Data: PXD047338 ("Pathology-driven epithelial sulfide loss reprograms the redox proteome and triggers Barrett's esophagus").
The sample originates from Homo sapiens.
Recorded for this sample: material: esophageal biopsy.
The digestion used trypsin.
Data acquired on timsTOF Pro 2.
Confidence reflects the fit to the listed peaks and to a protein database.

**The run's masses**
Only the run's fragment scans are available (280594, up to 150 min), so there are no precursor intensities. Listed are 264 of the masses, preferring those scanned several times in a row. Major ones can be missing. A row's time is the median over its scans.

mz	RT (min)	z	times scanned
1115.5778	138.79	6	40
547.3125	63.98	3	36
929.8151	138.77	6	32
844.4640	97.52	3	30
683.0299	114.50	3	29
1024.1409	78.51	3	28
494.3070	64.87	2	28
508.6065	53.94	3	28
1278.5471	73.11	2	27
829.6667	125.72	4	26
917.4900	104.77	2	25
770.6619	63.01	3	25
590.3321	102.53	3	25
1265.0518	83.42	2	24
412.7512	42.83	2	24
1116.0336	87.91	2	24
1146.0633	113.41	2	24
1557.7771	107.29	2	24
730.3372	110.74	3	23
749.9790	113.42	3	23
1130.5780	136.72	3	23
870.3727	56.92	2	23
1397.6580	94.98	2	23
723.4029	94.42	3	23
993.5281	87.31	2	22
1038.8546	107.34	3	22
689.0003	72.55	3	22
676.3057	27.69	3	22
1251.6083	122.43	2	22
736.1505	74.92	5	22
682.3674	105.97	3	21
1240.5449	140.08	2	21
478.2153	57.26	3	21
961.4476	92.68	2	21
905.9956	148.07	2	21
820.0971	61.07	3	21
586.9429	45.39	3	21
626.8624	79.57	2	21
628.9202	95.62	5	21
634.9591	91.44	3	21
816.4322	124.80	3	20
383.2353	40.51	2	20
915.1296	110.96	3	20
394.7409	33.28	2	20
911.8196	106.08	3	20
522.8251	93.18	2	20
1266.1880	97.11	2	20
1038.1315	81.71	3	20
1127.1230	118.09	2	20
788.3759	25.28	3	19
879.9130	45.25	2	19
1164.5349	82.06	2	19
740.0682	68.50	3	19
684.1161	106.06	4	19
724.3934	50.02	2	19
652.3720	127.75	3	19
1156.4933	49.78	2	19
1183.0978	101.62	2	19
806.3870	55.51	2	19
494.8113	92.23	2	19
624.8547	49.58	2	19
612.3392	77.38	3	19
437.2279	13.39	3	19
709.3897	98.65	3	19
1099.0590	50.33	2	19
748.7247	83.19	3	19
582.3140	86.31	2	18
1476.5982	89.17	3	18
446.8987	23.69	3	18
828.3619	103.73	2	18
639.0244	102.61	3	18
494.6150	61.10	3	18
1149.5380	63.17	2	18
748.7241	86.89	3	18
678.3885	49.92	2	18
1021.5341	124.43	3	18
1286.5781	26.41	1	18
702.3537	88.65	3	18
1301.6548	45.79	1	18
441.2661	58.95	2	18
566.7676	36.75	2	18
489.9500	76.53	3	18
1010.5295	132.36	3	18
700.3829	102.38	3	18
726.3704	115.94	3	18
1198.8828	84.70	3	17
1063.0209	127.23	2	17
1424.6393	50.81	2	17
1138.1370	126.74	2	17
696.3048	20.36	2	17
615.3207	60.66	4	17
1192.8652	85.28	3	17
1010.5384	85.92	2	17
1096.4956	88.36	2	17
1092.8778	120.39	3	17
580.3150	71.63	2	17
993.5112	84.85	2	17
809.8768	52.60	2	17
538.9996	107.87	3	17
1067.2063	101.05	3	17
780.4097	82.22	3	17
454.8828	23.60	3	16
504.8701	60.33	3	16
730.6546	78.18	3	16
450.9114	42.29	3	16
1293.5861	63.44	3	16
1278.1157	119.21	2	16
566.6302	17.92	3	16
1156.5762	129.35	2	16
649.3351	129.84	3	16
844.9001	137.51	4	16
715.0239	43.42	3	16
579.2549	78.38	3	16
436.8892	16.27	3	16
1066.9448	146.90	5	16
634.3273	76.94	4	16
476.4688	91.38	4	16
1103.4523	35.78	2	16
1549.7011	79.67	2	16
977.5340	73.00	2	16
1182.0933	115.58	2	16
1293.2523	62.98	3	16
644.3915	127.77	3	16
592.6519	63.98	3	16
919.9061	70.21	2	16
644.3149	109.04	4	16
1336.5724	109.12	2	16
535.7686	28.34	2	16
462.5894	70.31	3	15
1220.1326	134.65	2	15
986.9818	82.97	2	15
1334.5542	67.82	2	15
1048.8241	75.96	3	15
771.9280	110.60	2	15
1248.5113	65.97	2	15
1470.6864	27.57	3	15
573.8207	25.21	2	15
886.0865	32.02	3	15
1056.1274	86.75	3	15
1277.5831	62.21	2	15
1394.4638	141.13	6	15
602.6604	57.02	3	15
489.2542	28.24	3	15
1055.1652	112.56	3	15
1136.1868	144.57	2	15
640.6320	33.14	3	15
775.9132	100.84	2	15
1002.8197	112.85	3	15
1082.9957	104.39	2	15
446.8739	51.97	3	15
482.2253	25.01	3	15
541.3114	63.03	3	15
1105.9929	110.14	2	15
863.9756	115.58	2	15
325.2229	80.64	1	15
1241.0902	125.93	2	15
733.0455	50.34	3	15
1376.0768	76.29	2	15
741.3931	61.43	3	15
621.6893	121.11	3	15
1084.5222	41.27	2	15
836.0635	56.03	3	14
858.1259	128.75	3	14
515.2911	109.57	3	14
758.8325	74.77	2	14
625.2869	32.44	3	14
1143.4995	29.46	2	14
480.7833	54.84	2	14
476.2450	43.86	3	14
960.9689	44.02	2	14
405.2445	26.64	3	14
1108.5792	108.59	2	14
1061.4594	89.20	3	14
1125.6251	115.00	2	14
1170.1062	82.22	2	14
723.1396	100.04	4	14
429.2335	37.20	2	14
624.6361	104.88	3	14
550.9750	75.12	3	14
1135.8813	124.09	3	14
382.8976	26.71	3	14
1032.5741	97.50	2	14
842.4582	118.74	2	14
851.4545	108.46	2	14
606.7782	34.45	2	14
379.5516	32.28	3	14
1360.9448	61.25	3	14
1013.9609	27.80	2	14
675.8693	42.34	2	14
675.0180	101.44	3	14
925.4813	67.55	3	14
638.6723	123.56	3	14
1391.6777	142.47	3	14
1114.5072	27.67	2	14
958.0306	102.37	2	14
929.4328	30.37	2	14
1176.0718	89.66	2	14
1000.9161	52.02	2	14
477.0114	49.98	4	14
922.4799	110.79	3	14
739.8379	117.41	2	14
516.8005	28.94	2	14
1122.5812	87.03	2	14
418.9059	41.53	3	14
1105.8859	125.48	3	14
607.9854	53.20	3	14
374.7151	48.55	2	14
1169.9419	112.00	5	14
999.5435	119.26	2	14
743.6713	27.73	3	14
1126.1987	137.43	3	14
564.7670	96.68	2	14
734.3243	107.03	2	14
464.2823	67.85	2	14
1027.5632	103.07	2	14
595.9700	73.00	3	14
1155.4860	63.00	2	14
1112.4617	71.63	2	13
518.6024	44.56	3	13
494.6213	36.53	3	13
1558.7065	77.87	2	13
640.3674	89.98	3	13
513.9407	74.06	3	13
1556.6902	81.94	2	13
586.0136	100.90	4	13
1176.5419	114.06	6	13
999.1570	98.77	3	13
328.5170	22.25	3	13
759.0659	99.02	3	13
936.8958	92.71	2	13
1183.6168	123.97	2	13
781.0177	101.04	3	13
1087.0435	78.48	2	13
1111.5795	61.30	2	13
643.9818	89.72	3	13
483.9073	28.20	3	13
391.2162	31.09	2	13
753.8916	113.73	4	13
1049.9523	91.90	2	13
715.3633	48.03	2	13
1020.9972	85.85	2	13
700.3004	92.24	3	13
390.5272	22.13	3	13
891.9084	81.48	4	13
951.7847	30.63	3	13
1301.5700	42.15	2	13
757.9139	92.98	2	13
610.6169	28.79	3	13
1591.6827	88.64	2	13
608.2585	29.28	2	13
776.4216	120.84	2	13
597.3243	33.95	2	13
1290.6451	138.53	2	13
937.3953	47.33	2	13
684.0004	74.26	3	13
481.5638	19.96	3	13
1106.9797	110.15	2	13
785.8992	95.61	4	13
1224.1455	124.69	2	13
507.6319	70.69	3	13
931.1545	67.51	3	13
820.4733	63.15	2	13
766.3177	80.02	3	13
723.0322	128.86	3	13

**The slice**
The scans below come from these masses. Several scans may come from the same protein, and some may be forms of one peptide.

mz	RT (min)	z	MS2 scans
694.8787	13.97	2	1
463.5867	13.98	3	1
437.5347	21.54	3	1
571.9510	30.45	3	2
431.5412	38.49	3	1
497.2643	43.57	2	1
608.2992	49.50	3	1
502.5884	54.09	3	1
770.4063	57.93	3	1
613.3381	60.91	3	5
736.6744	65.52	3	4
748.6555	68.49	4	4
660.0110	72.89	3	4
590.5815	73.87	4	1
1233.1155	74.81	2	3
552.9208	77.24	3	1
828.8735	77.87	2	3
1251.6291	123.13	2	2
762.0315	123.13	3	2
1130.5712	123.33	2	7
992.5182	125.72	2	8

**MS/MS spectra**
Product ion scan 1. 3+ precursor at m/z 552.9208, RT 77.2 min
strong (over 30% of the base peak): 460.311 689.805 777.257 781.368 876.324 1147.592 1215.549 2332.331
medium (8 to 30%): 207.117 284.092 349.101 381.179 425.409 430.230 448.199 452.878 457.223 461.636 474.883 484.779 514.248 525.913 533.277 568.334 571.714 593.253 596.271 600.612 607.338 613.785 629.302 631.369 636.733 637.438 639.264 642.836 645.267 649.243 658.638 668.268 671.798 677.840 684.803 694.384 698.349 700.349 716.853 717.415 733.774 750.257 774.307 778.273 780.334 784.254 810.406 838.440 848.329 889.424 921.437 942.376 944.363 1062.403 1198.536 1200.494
Peptide: SFYPEEVSSM(ox)VLTK with an aluminium ion in place of three protons (+23.958 Da) (unlocalised), probability 0.40 or something unlisted, probability 0.60
Peak identities:
y4 460.311
y5 607.338
y6 694.384
b6 777.257
b7 876.324
a7 848.329

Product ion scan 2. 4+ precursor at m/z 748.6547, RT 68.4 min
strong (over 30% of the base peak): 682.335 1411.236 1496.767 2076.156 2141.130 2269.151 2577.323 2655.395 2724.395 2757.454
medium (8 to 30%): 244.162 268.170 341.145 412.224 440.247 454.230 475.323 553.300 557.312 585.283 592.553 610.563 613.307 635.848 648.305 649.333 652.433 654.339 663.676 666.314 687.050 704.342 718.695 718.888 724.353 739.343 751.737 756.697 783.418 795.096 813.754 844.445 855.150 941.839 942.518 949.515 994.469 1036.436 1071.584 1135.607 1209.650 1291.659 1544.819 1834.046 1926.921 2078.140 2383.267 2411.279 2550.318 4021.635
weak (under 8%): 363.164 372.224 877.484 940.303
Peptide: GLPAGDVLEPVQKPHEGPGEM(ox)GKPVVIPK, probability 0.90
Peak identities:
y2 244.162
y6 652.433
y10(2+) 557.312
y16(2+) 844.445
y21 2269.151
y26 2724.395
y27(2+) 1411.236
b3 268.170
b10 949.515
y13-NH3(2+) 654.339
y14-NH3(2+) 718.888
y27-CH4SO 2757.454

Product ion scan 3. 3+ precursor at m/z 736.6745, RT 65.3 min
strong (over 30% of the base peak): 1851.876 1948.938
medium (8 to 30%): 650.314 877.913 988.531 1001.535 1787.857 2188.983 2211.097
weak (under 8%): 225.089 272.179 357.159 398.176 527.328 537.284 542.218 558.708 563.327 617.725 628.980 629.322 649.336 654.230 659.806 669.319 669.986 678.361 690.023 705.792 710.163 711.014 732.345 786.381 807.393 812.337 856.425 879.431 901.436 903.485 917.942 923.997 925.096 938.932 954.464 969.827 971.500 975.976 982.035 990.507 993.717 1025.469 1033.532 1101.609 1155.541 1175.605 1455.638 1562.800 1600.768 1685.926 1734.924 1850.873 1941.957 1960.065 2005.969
Peptide: DSGPPPSTVSEAEFEDIM(ox)KR, probability 0.90
Peak identities:
y4 563.327
y5 678.361
y6 807.393
y7 954.464
y15(2+) 877.913
y16 1851.876
y17 1948.938
y17(3+) 650.314
y18 2005.969
y18(3+) 669.319
y16-NH3(2+) 917.942
y18-CH4SO 1941.957

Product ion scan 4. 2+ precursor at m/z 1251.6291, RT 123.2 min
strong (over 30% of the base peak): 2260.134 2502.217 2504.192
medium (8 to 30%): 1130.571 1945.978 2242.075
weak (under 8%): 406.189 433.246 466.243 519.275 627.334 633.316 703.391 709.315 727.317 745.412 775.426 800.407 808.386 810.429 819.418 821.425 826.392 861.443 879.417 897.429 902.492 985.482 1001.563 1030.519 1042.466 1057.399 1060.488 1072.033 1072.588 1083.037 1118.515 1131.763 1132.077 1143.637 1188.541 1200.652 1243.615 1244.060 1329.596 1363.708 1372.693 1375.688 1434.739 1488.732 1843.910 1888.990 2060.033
Peptide: NKSINPDEAVAYGAAVQAAILSGDK, probability 0.99
Peak identities:
y4 406.189
y5 519.275
y7 703.391
y9 902.492
y10 1001.563
y11 1072.588
y12 1143.637
y13 1200.652
y14 1363.708
y15 1434.739
y20 1945.978
y21 2060.033
y21(2+) 1030.519
y23 2260.134
y23(2+) 1130.571

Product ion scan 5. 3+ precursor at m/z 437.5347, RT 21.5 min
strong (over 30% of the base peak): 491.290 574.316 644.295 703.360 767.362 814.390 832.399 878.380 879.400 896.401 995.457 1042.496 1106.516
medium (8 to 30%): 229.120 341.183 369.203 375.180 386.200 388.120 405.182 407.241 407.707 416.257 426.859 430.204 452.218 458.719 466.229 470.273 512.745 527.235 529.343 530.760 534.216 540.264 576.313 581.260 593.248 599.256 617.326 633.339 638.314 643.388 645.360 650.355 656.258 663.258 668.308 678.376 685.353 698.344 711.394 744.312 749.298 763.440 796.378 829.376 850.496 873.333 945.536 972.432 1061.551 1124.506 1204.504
Peptide: WEVEEM(ox)KESK, probability 0.99
Peak identities:
y4 491.290
y5 638.314
y6 767.362
y7 896.401
y8 995.457
y9 1124.506
y5-CH4SO 574.316
y6-CH4SO 703.360
y6-H2O(2+) 375.180
y7-CH4SO 832.399
y7-H2O 878.380
y9-H2O 1106.516
int. EM(ox)K 405.182

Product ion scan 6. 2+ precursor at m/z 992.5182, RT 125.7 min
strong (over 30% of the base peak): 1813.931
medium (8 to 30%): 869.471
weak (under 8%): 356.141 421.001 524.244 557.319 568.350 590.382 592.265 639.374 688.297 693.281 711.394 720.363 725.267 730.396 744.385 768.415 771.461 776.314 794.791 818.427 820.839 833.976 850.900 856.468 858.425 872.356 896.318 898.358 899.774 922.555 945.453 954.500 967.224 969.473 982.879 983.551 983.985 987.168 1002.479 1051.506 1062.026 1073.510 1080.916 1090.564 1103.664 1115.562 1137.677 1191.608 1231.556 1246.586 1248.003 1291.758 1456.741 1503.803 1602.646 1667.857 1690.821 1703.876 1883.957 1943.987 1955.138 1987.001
Peptide: (fo)-VAPEEHPTLLTEAPLNPK, probability 0.20 or VAPEEHPT(fo)LLTEAPLNPK, probability 0.15 or something unlisted, probability 0.65
Peak identities, assuming the first:
y5 568.350
y6 639.374
y7 768.415
y8 869.471
b9 1002.479
b10 1115.562
precursor-NH3(2+) 983.985

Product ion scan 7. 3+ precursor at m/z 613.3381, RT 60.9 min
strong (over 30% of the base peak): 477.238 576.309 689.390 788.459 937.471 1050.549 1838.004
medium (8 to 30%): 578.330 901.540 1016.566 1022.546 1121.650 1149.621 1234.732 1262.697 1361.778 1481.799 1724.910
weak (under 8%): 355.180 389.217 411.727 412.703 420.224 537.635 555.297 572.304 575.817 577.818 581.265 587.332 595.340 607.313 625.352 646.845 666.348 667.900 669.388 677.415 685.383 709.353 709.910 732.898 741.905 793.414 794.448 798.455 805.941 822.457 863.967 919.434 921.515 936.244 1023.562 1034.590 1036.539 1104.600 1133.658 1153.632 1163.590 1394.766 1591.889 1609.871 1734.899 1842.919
Peptide: LDKSQIHDIVLVGGSTR, probability 0.99
Peak identities:
y4 420.224
y5 477.238
y6 576.309
y7 689.390
y8 788.459
y9 901.540
y10 1016.566
y11 1153.632
y13 1394.766
y14 1481.799
y15 1609.871
y16 1724.910
b5 572.304
b6 685.383
b7 822.457
b7(2+) 411.727
b8 937.471
b9 1050.549
b10 1149.621
b11 1262.697
b12 1361.778
b13(2+) 709.910
y12-NH3(2+) 625.352
y14-NH3(2+) 732.898
y15-H2O 1591.889
a7 794.448
precursor 1838.004

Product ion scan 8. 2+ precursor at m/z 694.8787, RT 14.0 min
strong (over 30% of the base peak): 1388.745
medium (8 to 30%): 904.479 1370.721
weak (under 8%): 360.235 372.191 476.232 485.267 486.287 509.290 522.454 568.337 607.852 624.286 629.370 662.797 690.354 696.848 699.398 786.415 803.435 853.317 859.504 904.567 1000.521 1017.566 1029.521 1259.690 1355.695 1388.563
Peptide: ENKITITNDKGR, probability 0.99
Peak identities:
y3 360.235
y6 690.354
y7 803.435
y8 904.479
y9 1017.566
y9(2+) 509.290
y11 1259.690
b3 372.191
b4 485.267
b6 699.398
b9 1029.521
y7-NH3 786.415
precursor 1388.745

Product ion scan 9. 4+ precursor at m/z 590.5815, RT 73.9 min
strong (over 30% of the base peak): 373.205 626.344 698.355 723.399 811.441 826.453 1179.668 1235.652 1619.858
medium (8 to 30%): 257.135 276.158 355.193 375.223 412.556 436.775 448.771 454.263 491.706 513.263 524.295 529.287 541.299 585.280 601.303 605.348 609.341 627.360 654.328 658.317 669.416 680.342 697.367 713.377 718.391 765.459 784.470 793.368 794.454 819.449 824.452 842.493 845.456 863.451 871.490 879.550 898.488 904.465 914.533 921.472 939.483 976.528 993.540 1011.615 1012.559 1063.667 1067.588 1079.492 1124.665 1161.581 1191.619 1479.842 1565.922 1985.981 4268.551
Peptide: LPEKETLLSLPAKDTPPGVPEK, probability 0.90
Peak identities:
y2 276.158
y3 373.205
y6 626.344
y7 723.399
y8 824.452
y9 939.483
y10 1067.588
y12 1235.652
y12(3+) 412.556
y14(2+) 718.391
b7 811.441
b10 1124.665
y3-H2O 355.193
y4-H2O 454.263
y9-H2O 921.472
y12-H2O(2+) 609.341
b15-NH3 1619.858
int. PAKDT 513.263

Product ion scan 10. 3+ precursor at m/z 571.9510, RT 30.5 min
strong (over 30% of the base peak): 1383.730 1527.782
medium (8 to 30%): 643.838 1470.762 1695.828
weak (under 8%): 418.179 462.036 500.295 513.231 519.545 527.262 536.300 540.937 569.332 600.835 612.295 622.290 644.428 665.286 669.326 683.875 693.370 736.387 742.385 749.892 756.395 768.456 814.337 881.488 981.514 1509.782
Peptide: GEGSPSEATRLPTQGAR, probability 0.90
Peak identities:
y12(2+) 643.838
y13 1383.730
y14 1470.762
y15 1527.782
y8-NH3 881.488
y15-H2O 1509.782

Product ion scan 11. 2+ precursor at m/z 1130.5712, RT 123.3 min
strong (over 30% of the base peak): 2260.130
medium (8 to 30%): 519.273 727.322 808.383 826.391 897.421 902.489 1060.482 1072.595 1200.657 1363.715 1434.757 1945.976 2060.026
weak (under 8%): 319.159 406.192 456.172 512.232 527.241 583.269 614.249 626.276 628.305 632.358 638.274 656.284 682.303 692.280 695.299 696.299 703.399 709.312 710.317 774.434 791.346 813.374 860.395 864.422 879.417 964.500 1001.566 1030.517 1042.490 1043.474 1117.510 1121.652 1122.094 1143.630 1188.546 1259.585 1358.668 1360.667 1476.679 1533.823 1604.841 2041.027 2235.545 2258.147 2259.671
Relative to scan 4, the neutral mass is about 242.12 Da lighter. Shared peaks include that scan's y11, y12, y13, y14, y15, y20, y21 and y21(2+).
Peptide: SINPDEAVAYGAAVQAAILSGDK, probability 0.99
Peak identities:
y3 319.159
y4 406.192
y5 519.273
y6 632.358
y7 703.399
y8 774.434
y9 902.489
y10 1001.566
y11 1072.595
y12 1143.630
y13 1200.657
y14 1363.715
y15 1434.757
y16 1533.823
y17 1604.841
y20 1945.976
y21 2060.026
y21(2+) 1030.517
b5 527.241
b6 656.284
b7 727.322
b8 826.391
b9 897.421
b10 1060.482
b11 1117.510
b12 1188.546
b13 1259.585
b14 1358.668
y20-H2O(2+) 964.500
b6-H2O 638.274
b7-H2O 709.312
b8-H2O 808.383
b9-H2O 879.417
b10-H2O 1042.490
b10-NH3 1043.474
precursor 2260.130
int. NPDE 456.172
int. PDEAV 512.232
int. PDEAVA 583.269

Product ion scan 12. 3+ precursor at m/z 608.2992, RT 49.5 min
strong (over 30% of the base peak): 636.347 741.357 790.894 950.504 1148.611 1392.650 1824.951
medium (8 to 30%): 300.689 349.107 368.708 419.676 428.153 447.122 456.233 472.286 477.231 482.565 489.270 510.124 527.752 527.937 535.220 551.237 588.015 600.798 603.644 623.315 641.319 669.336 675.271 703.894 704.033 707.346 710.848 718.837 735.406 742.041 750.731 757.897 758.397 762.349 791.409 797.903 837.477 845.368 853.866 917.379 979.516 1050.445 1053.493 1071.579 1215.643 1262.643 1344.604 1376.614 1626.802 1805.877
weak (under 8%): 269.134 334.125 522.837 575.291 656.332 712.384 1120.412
Peptide: NQVAM(ox)N(deam)PTNTVFDAKR, probability 0.65 or something unlisted, probability 0.35
Peak identities:
y4 489.270
y5 636.347
y6 735.406
y8 950.504
y10 1148.611
y13(2+) 741.357
y14(2+) 790.894
b6 675.271
y11-H2O(2+) 623.315
y12-H2O 1392.650

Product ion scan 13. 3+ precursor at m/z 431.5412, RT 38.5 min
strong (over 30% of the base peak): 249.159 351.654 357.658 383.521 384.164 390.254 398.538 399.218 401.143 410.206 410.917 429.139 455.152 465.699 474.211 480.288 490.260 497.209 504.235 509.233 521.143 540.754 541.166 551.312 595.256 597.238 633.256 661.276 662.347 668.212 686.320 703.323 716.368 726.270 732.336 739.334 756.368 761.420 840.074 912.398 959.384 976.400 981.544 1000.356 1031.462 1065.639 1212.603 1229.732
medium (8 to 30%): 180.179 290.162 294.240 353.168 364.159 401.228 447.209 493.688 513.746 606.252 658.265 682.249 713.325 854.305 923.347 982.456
Peptide: none found

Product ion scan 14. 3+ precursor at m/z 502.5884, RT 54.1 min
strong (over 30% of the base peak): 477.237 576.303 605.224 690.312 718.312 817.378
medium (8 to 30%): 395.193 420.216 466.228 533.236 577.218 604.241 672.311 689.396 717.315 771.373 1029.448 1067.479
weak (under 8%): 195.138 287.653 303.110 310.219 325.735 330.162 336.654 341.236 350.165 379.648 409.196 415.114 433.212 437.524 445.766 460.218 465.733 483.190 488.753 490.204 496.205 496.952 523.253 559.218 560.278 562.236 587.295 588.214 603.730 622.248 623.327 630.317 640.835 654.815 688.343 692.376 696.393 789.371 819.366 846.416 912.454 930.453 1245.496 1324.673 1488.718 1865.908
Peptide: SQIHDIVLVGGSTR plus an aluminium ion in place of three protons (+23.958 Da), site not determined, probability 0.40 or something unlisted, probability 0.60
Peak identities:
y4 420.216
y5 477.237
y6 576.303
y7 689.396
b5 605.224
b6 718.312
b7 817.378
b7(2+) 409.196
b8 930.453
b8(2+) 465.733
y5-NH3 460.218
b8-H2O 912.454
a6 690.312

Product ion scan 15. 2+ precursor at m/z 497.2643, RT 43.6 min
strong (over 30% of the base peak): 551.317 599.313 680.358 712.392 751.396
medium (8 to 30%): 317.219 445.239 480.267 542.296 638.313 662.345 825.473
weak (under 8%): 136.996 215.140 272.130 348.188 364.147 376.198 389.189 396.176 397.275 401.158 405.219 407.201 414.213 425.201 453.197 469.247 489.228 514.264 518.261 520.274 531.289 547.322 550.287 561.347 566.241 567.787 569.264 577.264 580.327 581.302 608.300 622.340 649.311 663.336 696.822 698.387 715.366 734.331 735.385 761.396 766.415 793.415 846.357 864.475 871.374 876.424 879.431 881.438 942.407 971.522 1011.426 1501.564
Peptide: EIAEAYLGK, probability 0.98
Peak identities:
y3 317.219
y5 551.317
y6 680.358
y7 751.396
y7(2+) 376.198
y8 864.475
y6-H2O 662.345
y6-NH3 663.336
b4-H2O 425.201
a2 215.140
int. AYL 348.188
int. EAY 364.147

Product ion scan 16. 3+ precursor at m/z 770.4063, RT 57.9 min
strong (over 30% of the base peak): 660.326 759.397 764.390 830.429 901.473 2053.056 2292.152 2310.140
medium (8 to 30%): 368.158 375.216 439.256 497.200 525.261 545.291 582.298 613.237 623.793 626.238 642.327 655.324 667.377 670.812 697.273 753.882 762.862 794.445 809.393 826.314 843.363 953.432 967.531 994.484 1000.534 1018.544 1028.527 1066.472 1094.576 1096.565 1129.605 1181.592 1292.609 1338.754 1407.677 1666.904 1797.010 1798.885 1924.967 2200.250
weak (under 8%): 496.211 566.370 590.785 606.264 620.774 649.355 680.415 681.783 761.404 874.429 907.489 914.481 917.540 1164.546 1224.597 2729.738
Peptide: QQQEEAEKPLQVAAVDSSVPR, probability 0.90
Peak identities:
y6 660.326
y7 759.397
y8 830.429
y9 901.473
y10 1000.534
y13 1338.754
y16 1666.904
y18 1924.967
y19 2053.056
b7 843.363
b10 1181.592
b11(2+) 655.324
y6-H2O 642.327
b3-NH3 368.158
b4-H2O 496.211
b4-NH3 497.200
b5-NH3 626.238
b6-NH3 697.273
b7-NH3 826.314
b8-H2O 953.432
b10-NH3 1164.546
b10-H2O(2+) 582.298
b11-NH3 1292.609
b16-NH3(2+) 874.429
precursor-H2O(3+) 764.390

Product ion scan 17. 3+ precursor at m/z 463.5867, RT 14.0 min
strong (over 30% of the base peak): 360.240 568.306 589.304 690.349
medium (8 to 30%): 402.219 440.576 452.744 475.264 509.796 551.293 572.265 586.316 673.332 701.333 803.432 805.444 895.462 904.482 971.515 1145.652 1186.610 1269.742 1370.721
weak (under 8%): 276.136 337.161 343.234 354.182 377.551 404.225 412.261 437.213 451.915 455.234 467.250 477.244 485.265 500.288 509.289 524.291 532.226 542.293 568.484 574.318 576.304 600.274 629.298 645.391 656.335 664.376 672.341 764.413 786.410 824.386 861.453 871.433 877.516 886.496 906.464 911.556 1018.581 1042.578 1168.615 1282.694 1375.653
The same neutral mass as scan 8, in a different charge state and at about the same time. Shared peaks include that scan's b4, y3, y6, y7, y8 and y9(2+).
Peptide: ENKITITNDKGR, probability 0.99
Peak identities:
y3 360.240
y4 475.264
y5 589.304
y6 690.349
y7 803.432
y7(2+) 402.219
y8 904.482
y8(2+) 452.744
y9(2+) 509.289
y10 1145.652
b4 485.265
b5 586.316
y5-NH3 572.265
y6-H2O 672.341
y6-NH3 673.332
y6-NH3(2+) 337.161
y7-NH3 786.410
y9-H2O(2+) 500.288
b3-H2O 354.182
b4-H2O 467.250
b5-H2O 568.306
int. KIT 343.234

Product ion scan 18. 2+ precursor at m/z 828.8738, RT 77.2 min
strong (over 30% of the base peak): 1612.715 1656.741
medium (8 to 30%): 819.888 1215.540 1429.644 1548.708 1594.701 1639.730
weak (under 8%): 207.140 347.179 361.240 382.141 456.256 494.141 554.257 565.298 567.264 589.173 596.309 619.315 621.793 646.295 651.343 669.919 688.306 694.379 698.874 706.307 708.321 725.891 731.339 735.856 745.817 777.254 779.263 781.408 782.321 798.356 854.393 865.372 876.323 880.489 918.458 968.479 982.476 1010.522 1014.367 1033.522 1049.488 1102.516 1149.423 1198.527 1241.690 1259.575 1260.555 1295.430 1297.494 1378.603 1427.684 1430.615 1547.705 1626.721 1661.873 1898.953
Peptide: SFYPEEVSSM(ox)VLTK + an aluminium ion in place of three protons (+23.958 Da) (site open), probability 0.35 or something unlisted, probability 0.65
Peak identities:
y3 361.240
y6 694.379
y7 781.408
y8 880.489
y11 1259.575
b6 777.254
b7 876.323
precursor 1656.741

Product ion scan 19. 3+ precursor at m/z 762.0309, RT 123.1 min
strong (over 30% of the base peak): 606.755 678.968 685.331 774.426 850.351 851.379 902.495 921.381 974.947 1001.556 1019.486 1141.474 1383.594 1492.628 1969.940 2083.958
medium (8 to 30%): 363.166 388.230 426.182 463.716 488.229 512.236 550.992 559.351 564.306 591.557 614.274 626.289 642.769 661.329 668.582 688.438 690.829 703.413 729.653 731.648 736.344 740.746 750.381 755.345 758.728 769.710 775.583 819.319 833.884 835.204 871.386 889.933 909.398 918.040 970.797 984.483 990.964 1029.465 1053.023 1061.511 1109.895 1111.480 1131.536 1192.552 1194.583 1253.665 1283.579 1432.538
Peptide: SINPDEAVAYGAAVQAAILSGDK and an aluminium ion in place of three protons (+23.958 Da), position not fixed by the fragments, probability 0.40 or something unlisted, probability 0.60
Peak identities:
y8 774.426
y9 902.495
y10 1001.556
y20 1969.940
y21 2083.958
b8 850.351
b9 921.381
b11 1141.474
int. AYGA 363.166

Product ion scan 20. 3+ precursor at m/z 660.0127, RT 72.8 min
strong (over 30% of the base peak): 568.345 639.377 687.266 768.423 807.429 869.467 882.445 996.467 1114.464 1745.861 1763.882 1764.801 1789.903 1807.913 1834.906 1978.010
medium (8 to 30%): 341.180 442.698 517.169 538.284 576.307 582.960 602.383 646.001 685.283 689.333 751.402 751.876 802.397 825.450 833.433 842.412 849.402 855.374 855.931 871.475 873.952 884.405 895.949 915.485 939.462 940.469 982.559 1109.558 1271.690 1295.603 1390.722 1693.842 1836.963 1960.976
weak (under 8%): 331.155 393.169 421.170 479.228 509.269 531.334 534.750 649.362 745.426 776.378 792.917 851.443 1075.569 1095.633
Peptide: VAPEEHPTLLTEAPLNPK plus a sodium ion in place of a proton (+21.982 Da), site not determined, probability 0.90
Peak identities:
y5 568.345
y6 639.377
y7 768.423
y8 869.467
y9 982.559
y10 1095.633
y15(2+) 855.931
y16 1807.913
b6 685.283
b9 996.467
b10 1109.558
y3-NH3 341.180
y7-NH3 751.402
y8-H2O 851.443
y15-NH3 1693.842
y16-H2O 1789.903
y16-NH3(2+) 895.949
precursor 1978.010

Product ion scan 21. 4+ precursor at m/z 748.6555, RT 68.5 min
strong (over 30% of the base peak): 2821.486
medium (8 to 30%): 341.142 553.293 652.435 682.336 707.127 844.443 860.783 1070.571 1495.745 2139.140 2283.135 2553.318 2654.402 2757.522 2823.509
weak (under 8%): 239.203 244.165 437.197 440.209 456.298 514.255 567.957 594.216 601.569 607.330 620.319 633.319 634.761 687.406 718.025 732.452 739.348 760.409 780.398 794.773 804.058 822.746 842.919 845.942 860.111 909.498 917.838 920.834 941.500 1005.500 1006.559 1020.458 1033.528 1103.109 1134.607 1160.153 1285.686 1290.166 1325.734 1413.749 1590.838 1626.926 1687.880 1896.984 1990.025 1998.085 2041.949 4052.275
Same precursor as scan 2 and at about the same time. Recurring here: that scan's y2, y6 and y16(2+).
Peptide: GLPAGDVLEPVQKPHEGPGEM(ox)GKPVVIPK, probability 0.90
Peak identities:
y2 244.165
y6 652.435
y15 1590.838
y16 1687.880
y16(2+) 844.443
y20(2+) 1070.571
y22(3+) 794.773
y27 2821.486
y24-NH3(2+) 1290.166
b20-H2O 1990.025
int. PAGD 341.142
int. PAGDVL 553.293

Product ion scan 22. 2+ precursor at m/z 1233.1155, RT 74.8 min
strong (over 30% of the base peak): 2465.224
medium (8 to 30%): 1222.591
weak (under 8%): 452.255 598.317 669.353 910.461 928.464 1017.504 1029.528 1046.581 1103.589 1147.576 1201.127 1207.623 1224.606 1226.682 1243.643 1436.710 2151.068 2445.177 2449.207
Peptide: ATSGPAIASTATTLPTTTSQLM(ox)AEK, probability 0.90
Peak identities:
y11 1222.591
y13 1436.710
b7 598.317
b8 669.353
b11 928.464
b12 1029.528
b14 1243.643
y20-H2O(2+) 1017.504
b11-H2O 910.461
precursor-CH4SO(2+) 1201.127
precursor-NH3(2+) 1224.606
precursor 2465.224

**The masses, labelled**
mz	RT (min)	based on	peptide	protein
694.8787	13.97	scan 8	ENKITITNDKGR	HSPA8 (or a close relative)
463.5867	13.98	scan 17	ENKITITNDKGR	HSPA8 (or a close relative)
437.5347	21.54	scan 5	WEVEEM(ox)KESK	CANX
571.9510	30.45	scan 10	GEGSPSEATRLPTQGAR	C6orf132
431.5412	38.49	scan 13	not assigned	-
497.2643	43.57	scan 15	EIAEAYLGK	HSPA8
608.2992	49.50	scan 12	NQVAM(ox)N(deam)PTNTVFDAKR (uncertain)	HSPA8, if the peptide is right
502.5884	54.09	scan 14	SQIHDIVLVGGSTR with an aluminium ion in place of three protons (+23.958 Da) (unlocalised) (only a guess)	HSPA8, if the peptide is right
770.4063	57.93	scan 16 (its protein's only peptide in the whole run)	QQQEEAEKPLQVAAVDSSVPR	MYD88 (rests on one peptide)
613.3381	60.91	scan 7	LDKSQIHDIVLVGGSTR	HSPA8
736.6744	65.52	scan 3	DSGPPPSTVSEAEFEDIM(ox)KR	CPSF7
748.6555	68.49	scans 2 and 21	GLPAGDVLEPVQKPHEGPGEM(ox)GKPVVIPK	GALNT1
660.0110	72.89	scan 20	VAPEEHPTLLTEAPLNPK, carrying a sodium ion in place of a proton (+21.982 Da) at an undetermined site	ACTC1 (or a close relative)
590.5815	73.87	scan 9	LPEKETLLSLPAKDTPPGVPEK	C6orf132
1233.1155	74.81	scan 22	ATSGPAIASTATTLPTTTSQLM(ox)AEK	C6orf132
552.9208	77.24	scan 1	SFYPEEVSSM(ox)VLTK with an aluminium ion in place of three protons (+23.958 Da) (unlocalised) (only a guess)	HSPA8, if the peptide is right
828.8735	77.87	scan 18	SFYPEEVSSM(ox)VLTK with an aluminium ion in place of three protons (+23.958 Da); the site is not settled (only a guess)	HSPA8, if the peptide is right
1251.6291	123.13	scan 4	NKSINPDEAVAYGAAVQAAILSGDK	HSPA8
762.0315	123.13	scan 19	SINPDEAVAYGAAVQAAILSGDK + an aluminium ion in place of three protons (+23.958 Da) (site open) (only a guess)	HSPA8, if the peptide is right
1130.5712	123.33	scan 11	SINPDEAVAYGAAVQAAILSGDK	HSPA8
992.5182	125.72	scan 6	(fo)-VAPEEHPTLLTEAPLNPK (only a guess)	ACTC1 (or a close relative), if the peptide is right

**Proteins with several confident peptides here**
- Scans 4, 7, 8, 11, 15 and 17: 5 peptides of Heat shock cognate 71 kDa protein (HSPA8, P11142). These scans cover residues 129-137, 326-342, 360-384 and 498-509 of its 646 residues. 1 of the peptides could also come from a close relative. Scans 1, 12, 14, 18 and 19 may belong here too.
- Scans 9, 10 and 22: 3 peptides of Uncharacterized protein C6orf132 (C6orf132, Q5T0Z8). These scans cover residues 509-530, 685-709 and 733-749 of its 1188 residues.